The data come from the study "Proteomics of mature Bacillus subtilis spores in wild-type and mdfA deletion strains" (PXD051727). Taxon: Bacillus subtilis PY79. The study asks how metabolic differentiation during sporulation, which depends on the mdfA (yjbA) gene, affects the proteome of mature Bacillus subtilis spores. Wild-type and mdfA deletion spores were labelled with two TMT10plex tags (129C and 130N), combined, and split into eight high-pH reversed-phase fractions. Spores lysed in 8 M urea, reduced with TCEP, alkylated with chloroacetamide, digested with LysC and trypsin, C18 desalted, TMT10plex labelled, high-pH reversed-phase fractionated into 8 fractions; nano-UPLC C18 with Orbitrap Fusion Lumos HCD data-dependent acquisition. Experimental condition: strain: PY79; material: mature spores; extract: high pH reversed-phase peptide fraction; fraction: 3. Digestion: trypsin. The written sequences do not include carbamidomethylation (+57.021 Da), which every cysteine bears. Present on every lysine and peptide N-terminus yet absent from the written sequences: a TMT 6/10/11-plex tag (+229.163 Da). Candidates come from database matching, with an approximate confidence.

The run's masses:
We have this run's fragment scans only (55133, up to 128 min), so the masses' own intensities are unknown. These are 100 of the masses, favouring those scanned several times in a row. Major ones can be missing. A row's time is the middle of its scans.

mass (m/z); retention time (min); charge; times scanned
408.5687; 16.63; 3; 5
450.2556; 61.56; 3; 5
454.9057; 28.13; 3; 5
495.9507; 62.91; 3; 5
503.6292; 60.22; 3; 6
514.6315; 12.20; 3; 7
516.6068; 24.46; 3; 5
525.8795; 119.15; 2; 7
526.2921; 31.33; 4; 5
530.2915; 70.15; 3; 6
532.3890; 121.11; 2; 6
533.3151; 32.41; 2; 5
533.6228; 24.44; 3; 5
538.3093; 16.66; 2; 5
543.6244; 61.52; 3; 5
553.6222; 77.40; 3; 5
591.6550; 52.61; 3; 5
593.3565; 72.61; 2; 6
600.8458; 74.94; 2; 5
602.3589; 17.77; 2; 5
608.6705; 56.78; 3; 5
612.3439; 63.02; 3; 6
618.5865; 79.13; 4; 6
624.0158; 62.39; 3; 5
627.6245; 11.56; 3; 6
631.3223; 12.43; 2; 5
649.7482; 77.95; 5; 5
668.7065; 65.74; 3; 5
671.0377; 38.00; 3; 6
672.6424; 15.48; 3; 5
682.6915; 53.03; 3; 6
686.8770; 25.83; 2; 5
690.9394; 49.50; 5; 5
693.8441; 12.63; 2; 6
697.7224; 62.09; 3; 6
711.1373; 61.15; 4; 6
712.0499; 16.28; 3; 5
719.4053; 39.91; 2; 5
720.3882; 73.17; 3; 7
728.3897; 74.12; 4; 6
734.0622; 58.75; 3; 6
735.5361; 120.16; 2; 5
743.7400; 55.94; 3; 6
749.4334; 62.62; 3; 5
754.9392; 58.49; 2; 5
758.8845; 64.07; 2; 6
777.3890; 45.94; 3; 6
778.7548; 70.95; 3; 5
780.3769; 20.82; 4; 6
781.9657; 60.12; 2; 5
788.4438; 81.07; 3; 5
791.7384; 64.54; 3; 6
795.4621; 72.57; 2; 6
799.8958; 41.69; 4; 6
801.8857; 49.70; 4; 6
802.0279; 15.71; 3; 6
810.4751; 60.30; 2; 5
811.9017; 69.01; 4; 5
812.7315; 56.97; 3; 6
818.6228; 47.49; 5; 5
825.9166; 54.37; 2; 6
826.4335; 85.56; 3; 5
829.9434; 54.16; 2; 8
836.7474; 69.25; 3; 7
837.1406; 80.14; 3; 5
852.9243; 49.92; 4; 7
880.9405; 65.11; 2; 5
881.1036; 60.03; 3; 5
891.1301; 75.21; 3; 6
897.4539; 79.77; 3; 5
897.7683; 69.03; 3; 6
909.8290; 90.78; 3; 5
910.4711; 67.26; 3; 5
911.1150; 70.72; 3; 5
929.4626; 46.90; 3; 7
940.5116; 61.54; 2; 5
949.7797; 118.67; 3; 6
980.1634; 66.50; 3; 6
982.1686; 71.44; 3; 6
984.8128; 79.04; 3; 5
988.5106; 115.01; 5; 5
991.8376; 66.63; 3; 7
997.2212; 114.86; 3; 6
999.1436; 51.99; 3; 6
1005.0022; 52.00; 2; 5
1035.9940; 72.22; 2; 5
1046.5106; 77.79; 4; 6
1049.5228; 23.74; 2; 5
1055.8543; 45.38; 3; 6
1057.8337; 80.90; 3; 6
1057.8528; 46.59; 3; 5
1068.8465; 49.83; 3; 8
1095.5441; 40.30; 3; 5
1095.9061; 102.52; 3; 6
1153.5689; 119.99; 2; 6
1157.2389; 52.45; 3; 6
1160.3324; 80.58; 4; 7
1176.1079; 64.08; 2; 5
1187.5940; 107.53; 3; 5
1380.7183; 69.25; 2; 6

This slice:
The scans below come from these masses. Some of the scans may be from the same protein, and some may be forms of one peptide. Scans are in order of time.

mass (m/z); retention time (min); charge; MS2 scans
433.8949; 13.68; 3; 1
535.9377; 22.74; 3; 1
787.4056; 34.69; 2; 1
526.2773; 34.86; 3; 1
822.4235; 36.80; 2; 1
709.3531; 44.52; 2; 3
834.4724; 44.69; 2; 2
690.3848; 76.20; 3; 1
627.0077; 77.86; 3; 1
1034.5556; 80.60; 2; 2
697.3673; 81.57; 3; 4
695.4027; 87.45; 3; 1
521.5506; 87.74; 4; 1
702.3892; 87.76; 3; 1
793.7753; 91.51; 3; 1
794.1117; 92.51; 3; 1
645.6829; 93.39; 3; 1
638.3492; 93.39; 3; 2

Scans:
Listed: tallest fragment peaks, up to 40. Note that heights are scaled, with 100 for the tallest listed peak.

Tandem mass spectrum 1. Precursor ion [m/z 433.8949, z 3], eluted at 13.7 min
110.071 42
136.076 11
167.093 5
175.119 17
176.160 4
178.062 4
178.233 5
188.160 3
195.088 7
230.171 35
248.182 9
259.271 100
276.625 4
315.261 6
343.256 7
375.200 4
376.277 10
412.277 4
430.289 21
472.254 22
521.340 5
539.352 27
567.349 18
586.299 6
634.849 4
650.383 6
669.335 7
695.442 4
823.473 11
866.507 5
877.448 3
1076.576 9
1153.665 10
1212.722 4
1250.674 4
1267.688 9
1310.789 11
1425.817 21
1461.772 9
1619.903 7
Likeliest peptide: ISHM[Oxidation]NPAER, secure, 99%
Marked peaks:
mz,ion
175.119,y1+
375.200,y3+
472.254,y4+
586.299,y5+
343.256,b1+
430.289,b2+
567.349,b3+
669.335,y6-CH4SO+
412.277,b2-H2O+
650.383,b4-CH4SO+
315.261,a1+
539.352,a3+
110.071,immonium H
230.171,intact tag

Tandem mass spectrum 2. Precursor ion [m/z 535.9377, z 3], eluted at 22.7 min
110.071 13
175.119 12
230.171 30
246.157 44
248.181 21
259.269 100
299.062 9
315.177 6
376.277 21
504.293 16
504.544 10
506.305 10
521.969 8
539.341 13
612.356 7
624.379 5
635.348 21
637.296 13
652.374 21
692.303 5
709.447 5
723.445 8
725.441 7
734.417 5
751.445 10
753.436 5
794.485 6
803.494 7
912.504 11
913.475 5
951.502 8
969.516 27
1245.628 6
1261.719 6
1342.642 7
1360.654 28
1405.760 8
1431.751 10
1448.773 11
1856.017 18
Likeliest peptide: RHEVW[Dioxidation]FEDAR, probable, 90%
Marked peaks:
mz,ion
175.119,y1+
246.157,y2+
637.296,y5+
652.374,b3+
751.445,b4+
969.516,b5+
1245.628,b7+
1360.654,b8+
506.305,b2-NH3+
635.348,b3-NH3+
734.417,b4-NH3+
951.502,b5-H2O+
1342.642,b8-H2O+
624.379,a3+
723.445,a4+
110.071,immonium H
230.171,intact tag

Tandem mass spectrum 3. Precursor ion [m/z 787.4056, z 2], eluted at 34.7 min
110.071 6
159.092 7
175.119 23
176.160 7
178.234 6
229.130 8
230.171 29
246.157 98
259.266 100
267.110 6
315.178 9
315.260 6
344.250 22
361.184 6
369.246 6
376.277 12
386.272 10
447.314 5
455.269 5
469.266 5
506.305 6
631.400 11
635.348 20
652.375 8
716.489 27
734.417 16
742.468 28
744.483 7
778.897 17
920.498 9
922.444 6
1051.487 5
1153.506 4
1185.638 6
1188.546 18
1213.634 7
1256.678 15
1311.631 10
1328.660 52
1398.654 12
Against scan 2, the neutral mass is about 31.99 Da lighter. Shared peaks include that scan's b3+, y1+ and y2+. Shifted by that mass: that scan's b7+ to 1213.634, b8+ to 1328.660.
Likeliest peptide: RHEVWFEDAR, secure, 99%
Marked peaks:
mz,ion
175.119,y1+
246.157,y2+
361.184,y3+
922.444,y7+
1051.487,y8+
1188.546,y9+
386.272,b1+
652.375,b3+
469.266,b5++
1213.634,b7+
1328.660,b8+
229.130,y2-NH3+
506.305,b2-NH3+
635.348,b3-NH3+
734.417,b4-NH3+
920.498,b5-NH3+
1311.631,b8-NH3+
1185.638,a7+
778.897,precursor-NH3++
267.110,internal-HE
110.071,immonium H
159.092,immonium W
230.171,intact tag

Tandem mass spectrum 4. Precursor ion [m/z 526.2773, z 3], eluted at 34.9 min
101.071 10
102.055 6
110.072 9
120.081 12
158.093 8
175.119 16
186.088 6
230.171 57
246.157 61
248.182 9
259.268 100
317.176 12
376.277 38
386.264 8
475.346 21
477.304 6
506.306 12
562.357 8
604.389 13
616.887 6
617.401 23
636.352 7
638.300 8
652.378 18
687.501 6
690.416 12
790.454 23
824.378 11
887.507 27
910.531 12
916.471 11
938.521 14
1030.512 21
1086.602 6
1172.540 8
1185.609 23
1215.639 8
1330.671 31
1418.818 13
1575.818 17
Likeliest peptide: RHEVWFEDAR isolated at M+3, uncertain, 60% or other, uncertain, 40%
Marked peaks:
mz,ion
175.119,y1+
246.157,y2+
386.264,b1+
652.378,b3+
158.093,y1-NH3+
506.306,b2-NH3+
102.055,immonium E
110.072,immonium H
120.081,immonium F
230.171,intact tag

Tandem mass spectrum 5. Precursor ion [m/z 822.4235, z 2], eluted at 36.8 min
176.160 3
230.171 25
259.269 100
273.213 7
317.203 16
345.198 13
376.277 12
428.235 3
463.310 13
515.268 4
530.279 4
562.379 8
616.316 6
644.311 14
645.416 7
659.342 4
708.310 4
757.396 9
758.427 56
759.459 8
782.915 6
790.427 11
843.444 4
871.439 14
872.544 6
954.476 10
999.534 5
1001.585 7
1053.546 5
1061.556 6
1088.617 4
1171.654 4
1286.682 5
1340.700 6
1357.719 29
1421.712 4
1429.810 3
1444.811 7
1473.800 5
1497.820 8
Likeliest peptide: DM[Oxidation]SELNM[Oxidation]VSK, probable, 90%
Marked peaks:
mz,ion
376.277,y1+
463.310,y2+
562.379,y3+
345.198,b1+
708.310,b4+
645.416,y4-CH4SO+
759.459,y5-CH4SO+
872.544,y6-CH4SO+
1001.585,y7-CH4SO+
1088.617,y8-CH4SO+
428.235,b2-CH4SO+
515.268,b3-CH4SO+
644.311,b4-CH4SO+
757.396,b5-CH4SO+
871.439,b6-CH4SO+
317.203,a1+
790.427,precursor-CH4SO++
230.171,intact tag

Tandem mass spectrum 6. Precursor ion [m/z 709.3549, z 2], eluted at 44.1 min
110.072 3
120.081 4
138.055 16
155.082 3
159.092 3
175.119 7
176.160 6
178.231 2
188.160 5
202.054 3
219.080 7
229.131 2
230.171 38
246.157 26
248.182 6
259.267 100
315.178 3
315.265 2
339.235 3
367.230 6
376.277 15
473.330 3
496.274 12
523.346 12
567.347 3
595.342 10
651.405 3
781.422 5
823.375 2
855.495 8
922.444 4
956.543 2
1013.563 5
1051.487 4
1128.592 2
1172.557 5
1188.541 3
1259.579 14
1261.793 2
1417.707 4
Compared with scan 3, the neutral mass is about 156.10 Da lighter. The peaks in common include scan 3's y1+, y2+, y7+ and y8+. Shifted by that mass: scan 3's b3+ to 496.274 (b2+ here), b8+ to 1172.557 (b7+ here).
Likeliest peptide: HEVWFEDAR, secure, 99%
Marked peaks:
mz,ion
175.119,y1+
246.157,y2+
823.375,y6+
922.444,y7+
1051.487,y8+
367.230,b1+
496.274,b2+
595.342,b3+
781.422,b4+
1172.557,b7+
229.131,y2-NH3+
339.235,a1+
567.347,a3+
1417.707,precursor+
110.072,immonium H
120.081,immonium F
159.092,immonium W
230.171,intact tag

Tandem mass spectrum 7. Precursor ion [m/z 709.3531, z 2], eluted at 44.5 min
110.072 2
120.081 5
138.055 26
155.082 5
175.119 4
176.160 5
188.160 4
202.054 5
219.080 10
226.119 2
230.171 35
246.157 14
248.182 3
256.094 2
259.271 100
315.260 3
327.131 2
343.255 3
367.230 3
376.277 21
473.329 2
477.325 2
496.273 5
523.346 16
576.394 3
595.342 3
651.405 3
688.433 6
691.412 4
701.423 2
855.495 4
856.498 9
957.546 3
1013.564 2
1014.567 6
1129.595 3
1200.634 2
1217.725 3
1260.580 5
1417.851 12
The same precursor as scan 6 and at about the same time. Shared peaks include scan 6's b1+, b2+, b3+, y1+ and y2+.
Likeliest peptide: HEVWFEDAR, probable, 90%
Marked peaks:
mz,ion
175.119,y1+
246.157,y2+
367.230,b1+
496.273,b2+
595.342,b3+
110.072,immonium H
120.081,immonium F
230.171,intact tag

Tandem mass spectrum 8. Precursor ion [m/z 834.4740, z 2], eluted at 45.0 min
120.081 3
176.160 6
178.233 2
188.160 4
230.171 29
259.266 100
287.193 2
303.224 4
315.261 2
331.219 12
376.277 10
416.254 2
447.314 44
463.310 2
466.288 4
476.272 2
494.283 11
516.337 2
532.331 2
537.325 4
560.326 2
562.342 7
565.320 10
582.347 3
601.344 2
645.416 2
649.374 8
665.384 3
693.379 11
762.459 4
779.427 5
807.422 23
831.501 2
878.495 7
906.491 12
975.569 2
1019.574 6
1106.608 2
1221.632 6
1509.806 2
Likeliest peptide: TYAQNVISN[Deamidated]AK, secure, 99%
Marked peaks:
mz,ion
376.277,y1+
447.314,y2+
562.342,y3+
649.374,y4+
762.459,y5+
975.569,y7+
331.219,b1+
494.283,b2+
565.320,b3+
693.379,b4+
807.422,b5+
906.491,b6+
1019.574,b7+
1106.608,b8+
1221.632,b9+
476.272,b2-H2O+
303.224,a1+
466.288,a2+
537.325,a3+
665.384,a4+
779.427,a5+
878.495,a6+
230.171,intact tag

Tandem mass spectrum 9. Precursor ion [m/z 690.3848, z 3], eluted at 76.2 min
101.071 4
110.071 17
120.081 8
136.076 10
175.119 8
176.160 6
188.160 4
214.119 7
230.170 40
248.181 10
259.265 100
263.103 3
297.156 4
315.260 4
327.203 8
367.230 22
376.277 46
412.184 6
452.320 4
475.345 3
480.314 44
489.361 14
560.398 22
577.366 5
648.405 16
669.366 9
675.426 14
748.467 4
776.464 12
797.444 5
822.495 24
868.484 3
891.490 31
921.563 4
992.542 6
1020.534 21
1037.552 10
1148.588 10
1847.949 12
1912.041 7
Likeliest peptide: HLPAQDEQVFN[Deamidated]AIK, secure, 99%
Marked peaks:
mz,ion
376.277,y1+
489.361,y2+
560.398,y3+
675.426,y4+
822.495,y5+
921.563,y6+
367.230,b1+
480.314,b2+
577.366,b3+
648.405,b4+
776.464,b5+
891.490,b6+
1020.534,b7+
1148.588,b8+
452.320,a2+
748.467,a5+
992.542,a7+
263.103,internal-FN[Deamidated]
297.156,internal-PAQ
412.184,internal-PAQD
101.071,immonium Q
110.071,immonium H
120.081,immonium F
230.170,intact tag

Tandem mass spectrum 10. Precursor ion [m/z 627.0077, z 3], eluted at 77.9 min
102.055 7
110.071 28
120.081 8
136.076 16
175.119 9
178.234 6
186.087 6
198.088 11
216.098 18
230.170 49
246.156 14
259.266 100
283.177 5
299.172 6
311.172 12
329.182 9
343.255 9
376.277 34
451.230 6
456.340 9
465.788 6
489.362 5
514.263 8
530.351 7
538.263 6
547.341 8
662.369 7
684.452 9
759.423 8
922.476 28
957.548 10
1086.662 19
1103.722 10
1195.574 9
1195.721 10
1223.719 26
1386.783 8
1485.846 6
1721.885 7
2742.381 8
Likeliest peptide: LLIDGTDIRDYEAR, secure, 99%
Marked peaks:
mz,ion
175.119,y1+
246.156,y2+
538.263,y4+
922.476,y7+
1195.574,y10+
343.255,b1+
456.340,b2+
684.452,b4+
957.548,b7+
102.055,immonium E
136.076,immonium Y
230.170,intact tag

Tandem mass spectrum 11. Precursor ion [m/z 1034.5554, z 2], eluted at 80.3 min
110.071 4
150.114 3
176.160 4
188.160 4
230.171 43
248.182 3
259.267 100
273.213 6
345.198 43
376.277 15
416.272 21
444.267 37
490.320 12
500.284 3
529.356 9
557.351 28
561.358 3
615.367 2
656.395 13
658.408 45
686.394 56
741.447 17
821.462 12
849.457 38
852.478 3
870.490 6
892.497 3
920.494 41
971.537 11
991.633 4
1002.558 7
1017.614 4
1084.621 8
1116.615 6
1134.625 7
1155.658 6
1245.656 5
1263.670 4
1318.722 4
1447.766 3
Likeliest peptide: DVIEYALTEM[Oxidation]PANK, secure, 99%
Marked peaks:
mz,ion
376.277,y1+
490.320,y2+
561.358,y3+
658.408,y4+
345.198,b1+
444.267,b2+
557.351,b3+
686.394,b4+
849.457,b5+
920.494,b6+
1134.625,b8+
1263.670,b9+
741.447,y5-CH4SO+
870.490,y6-CH4SO+
971.537,y7-CH4SO+
1084.621,y8-CH4SO+
1155.658,y9-CH4SO+
1318.722,y10-CH4SO+
1447.766,y11-CH4SO+
1116.615,b8-H2O+
1245.656,b9-H2O+
416.272,a2+
529.356,a3+
821.462,a5+
892.497,a6+
1002.558,precursor-CH4SO++
230.171,intact tag

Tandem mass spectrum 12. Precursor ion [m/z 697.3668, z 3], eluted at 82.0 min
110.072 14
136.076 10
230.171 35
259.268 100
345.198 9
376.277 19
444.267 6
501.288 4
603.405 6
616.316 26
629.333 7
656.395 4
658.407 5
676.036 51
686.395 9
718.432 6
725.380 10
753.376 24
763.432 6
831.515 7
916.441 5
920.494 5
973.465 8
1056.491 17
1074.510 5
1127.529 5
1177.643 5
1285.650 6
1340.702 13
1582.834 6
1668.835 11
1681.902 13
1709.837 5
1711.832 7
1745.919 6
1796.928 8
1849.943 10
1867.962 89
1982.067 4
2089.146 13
Likeliest peptide: DVIEYALTEM[Oxidation]PANK, carrying a sodium ion in place of a proton (+21.982 Da) at an undetermined site, uncertain, 40% or other, uncertain, 60%
Marked peaks:
mz,ion
376.277,y1+
658.407,y4+
345.198,b1+
444.267,b2+
686.395,b4+
920.494,b6+
1285.650,b9+
1177.643,y9-CH4SO+
1340.702,y10-CH4SO+
1582.834,y12-CH4SO+
1681.902,y13-CH4SO+
676.036,precursor-CH4SO+++
136.076,immonium Y
230.171,intact tag

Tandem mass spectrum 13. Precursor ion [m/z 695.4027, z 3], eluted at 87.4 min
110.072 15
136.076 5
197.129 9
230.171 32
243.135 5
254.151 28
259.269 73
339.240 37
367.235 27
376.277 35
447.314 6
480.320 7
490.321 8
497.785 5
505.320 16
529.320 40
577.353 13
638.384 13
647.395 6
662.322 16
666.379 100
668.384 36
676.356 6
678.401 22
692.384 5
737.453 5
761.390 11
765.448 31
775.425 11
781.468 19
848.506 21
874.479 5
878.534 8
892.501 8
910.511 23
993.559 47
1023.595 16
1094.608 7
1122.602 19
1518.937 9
Likeliest peptide: VAEHVLDEIGITSNK isolated at M+1, secure, 99%
Marked peaks:
mz,ion
376.277,y1+
490.321,y2+
577.353,y3+
678.401,y4+
848.506,y6+
529.320,b3+
666.379,b4+
765.448,b5+
878.534,b6+
993.559,b7+
1122.602,b8+
638.384,a4+
737.453,a5+
1094.608,a8+
243.135,internal-EI
110.072,immonium H
230.171,intact tag

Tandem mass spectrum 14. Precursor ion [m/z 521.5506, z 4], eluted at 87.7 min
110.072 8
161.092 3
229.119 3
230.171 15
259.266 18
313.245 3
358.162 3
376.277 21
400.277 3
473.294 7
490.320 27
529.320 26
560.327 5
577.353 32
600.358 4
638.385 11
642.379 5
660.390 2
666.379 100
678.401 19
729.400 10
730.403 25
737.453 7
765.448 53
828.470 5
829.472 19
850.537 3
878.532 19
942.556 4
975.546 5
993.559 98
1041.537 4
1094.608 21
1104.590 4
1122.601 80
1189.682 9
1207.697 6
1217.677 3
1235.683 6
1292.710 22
Likeliest peptide: VAEHVLDEIGITSNK, secure, 99%
Marked peaks:
mz,ion
376.277,y1+
490.320,y2+
577.353,y3+
678.401,y4+
400.277,b2+
529.320,b3+
666.379,b4+
765.448,b5+
878.532,b6+
993.559,b7+
1122.601,b8+
1235.683,b9+
1292.710,b10+
473.294,y2-NH3+
560.327,y3-NH3+
660.390,y4-H2O+
975.546,b7-H2O+
1104.590,b8-H2O+
1217.677,b9-H2O+
638.385,a4+
737.453,a5+
850.537,a6+
1094.608,a8+
1207.697,a9+
229.119,internal-LD
358.162,internal-LDE
110.072,immonium H
230.171,intact tag

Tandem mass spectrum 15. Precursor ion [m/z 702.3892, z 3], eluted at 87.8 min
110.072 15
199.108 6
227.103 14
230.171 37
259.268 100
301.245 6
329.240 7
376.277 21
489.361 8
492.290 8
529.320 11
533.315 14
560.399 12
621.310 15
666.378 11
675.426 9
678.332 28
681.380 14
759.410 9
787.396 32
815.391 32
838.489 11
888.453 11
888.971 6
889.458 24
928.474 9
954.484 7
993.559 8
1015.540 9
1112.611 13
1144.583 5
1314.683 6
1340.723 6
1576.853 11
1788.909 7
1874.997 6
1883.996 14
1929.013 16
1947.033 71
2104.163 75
Against scan 14, this peptide measures about 21.97 Da heavier. The peaks in common include that scan's b3+, b4+, b7+ and y1+. Moved by the same mass: that scan's b8+ to 1144.583, b10+ to 1314.683.
Likeliest peptide: VAEHVLDEIGITSNK + a sodium ion in place of a proton (+21.982 Da) (site open), probable, 90%
Marked peaks:
mz,ion
376.277,y1+
1112.611,y8+
1340.723,y10+
1576.853,y12+
888.971,y14++
329.240,b1+
529.320,b3+
666.378,b4+
993.559,b7+
1144.583,b8+
1314.683,b10+
301.245,a1+
110.072,immonium H
230.171,intact tag

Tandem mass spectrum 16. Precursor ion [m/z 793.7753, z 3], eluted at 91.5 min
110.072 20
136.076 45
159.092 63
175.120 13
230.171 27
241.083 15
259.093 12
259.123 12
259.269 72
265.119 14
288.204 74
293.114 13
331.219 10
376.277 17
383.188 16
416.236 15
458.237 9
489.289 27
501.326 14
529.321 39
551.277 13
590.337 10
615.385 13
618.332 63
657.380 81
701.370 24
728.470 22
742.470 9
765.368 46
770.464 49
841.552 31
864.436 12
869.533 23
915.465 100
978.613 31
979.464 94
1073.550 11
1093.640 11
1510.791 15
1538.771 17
Likeliest peptide: EGIQLVSGGTDN[Deamidated]HLILVDLR, secure, 98%
Marked peaks:
mz,ion
175.120,y1+
288.204,y2+
615.385,y5+
728.470,y6+
841.552,y7+
978.613,y8+
1093.640,y9+
1510.791,y14+
416.236,b2+
529.321,b3+
657.380,b4+
770.464,b5+
869.533,b6+
1538.771,b13+
331.219,a1+
501.326,a3+
742.470,a5+
110.072,immonium H
230.171,intact tag

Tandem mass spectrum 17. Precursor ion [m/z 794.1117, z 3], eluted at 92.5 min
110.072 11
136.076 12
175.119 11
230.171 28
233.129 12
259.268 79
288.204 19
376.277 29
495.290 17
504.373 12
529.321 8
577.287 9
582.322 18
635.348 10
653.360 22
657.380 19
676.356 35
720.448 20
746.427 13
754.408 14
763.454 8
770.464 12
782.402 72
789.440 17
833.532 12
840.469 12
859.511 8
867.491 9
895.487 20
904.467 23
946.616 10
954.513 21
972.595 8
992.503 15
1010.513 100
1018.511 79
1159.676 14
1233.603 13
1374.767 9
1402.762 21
Likeliest peptide: EGIQLVSGGTDNHLILVDLR isolated at M+2, uncertain, 55% or EGIQLVSGGTDN[Deamidated]HLILVDLR isolated at M+1, outside chance, 20% or other, outside chance, 25%
Marked peaks (best match):
mz,ion
175.119,y1+
288.204,y2+
529.321,b3+
657.380,b4+
770.464,b5+
110.072,immonium H
230.171,intact tag

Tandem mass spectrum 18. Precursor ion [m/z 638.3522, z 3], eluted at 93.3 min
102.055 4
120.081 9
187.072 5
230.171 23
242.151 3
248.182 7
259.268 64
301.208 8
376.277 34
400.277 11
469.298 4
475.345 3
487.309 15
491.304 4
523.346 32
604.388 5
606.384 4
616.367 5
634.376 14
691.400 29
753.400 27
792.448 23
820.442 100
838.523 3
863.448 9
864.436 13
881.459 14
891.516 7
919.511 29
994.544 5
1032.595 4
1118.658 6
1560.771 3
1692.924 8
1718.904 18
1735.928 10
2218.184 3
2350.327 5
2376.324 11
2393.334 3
Likeliest peptide: AVSFGEVLQDDFK, secure, 99%
Marked peaks:
mz,ion
376.277,y1+
523.346,y2+
753.400,y4+
881.459,y5+
994.544,y6+
301.208,b1+
400.277,b2+
487.309,b3+
634.376,b4+
691.400,b5+
820.442,b6+
919.511,b7+
1032.595,b8+
863.448,y5-H2O+
864.436,y5-NH3+
469.298,b3-H2O+
616.367,b4-H2O+
606.384,a4+
792.448,a6+
891.516,a7+
187.072,internal-GE
242.151,internal-LQ
102.055,immonium E
120.081,immonium F
230.171,intact tag

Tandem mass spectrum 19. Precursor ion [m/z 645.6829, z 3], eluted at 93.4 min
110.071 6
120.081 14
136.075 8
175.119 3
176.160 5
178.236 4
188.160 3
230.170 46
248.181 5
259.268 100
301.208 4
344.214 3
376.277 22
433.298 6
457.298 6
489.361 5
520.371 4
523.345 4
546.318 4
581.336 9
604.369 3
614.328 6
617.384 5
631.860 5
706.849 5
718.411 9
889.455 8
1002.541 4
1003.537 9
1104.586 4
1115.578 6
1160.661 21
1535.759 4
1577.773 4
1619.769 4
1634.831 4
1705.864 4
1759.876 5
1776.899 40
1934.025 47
Compared with scan 18, the neutral mass is about 21.99 Da heavier. Shared peaks include scan 18's b1+, y1+ and y2+.
Likeliest peptide: AVSFGEVLQDDFK and a sodium ion in place of a proton (+21.982 Da), position not fixed by the fragments, probable, 90%
Marked peaks:
mz,ion
376.277,y1+
523.345,y2+
1535.759,y11+
1634.831,y12+
301.208,b1+
1160.661,b9+
120.081,immonium F
230.170,intact tag

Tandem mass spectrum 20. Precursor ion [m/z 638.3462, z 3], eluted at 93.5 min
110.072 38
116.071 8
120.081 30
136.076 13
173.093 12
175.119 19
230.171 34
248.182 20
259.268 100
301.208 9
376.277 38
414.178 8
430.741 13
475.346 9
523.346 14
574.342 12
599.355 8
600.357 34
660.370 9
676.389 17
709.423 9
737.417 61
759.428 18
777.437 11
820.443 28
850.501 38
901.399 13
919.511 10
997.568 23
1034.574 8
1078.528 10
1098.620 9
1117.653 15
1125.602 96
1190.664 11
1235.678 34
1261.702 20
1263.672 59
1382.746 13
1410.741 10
The same precursor as scan 18 and at about the same time. Recurring here: that scan's b1+, b6+, b7+, y1+ and y2+.
Likeliest peptide: AVSFGEVLQDDFK, probable, 90%
Marked peaks:
mz,ion
376.277,y1+
523.346,y2+
301.208,b1+
820.443,b6+
919.511,b7+
120.081,immonium F
230.171,intact tag

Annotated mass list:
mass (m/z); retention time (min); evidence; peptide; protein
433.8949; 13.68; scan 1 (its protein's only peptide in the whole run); ISHM[Oxidation]NPAER; rocB (rests on one peptide)
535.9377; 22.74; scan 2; RHEVW[Dioxidation]FEDAR; sleL
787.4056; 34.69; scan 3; RHEVWFEDAR; sleL
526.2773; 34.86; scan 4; RHEVWFEDAR isolated at M+3 (uncertain); sleL, if the peptide is right
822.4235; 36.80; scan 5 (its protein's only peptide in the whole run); DM[Oxidation]SELNM[Oxidation]VSK; yfhS (rests on one peptide)
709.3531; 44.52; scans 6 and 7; HEVWFEDAR; sleL
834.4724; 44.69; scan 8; TYAQNVISN[Deamidated]AK; glyA
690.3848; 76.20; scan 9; HLPAQDEQVFN[Deamidated]AIK; glyA
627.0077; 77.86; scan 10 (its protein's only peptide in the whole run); LLIDGTDIRDYEAR; ygaD (rests on one peptide)
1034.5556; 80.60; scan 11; DVIEYALTEM[Oxidation]PANK; sleL
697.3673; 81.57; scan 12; DVIEYALTEM[Oxidation]PANK and a sodium ion in place of a proton (+21.982 Da), position not fixed by the fragments (only a guess); sleL, if the peptide is right
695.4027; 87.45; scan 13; VAEHVLDEIGITSNK isolated at M+1; glyA
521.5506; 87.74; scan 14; VAEHVLDEIGITSNK; glyA
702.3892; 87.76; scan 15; VAEHVLDEIGITSNK + a sodium ion in place of a proton (+21.982 Da) (site open); glyA
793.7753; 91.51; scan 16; EGIQLVSGGTDN[Deamidated]HLILVDLR; glyA
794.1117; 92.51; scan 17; EGIQLVSGGTDNHLILVDLR isolated at M+2 (uncertain); glyA, if the peptide is right
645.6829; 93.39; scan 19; AVSFGEVLQDDFK plus a sodium ion in place of a proton (+21.982 Da), site not determined; glyA
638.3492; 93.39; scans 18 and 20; AVSFGEVLQDDFK; glyA

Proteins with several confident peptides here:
- Scans 2, 3, 6, 7 and 11: 3 peptides of Cortical fragment-lytic enzyme (sleL, P37531). These scans cover residues 302-315 and 377-386 of its 431 residues. Scans 4 and 12 may belong here too.
- Scans 8, 9, 13, 14, 15, 16, 18, 19 and 20: 5 peptides of Serine hydroxymethyltransferase (glyA, P39148). These scans cover residues 3-16, 267-290, 299-318 and 326-340 of its 415 residues. Scan 17 may belong here too.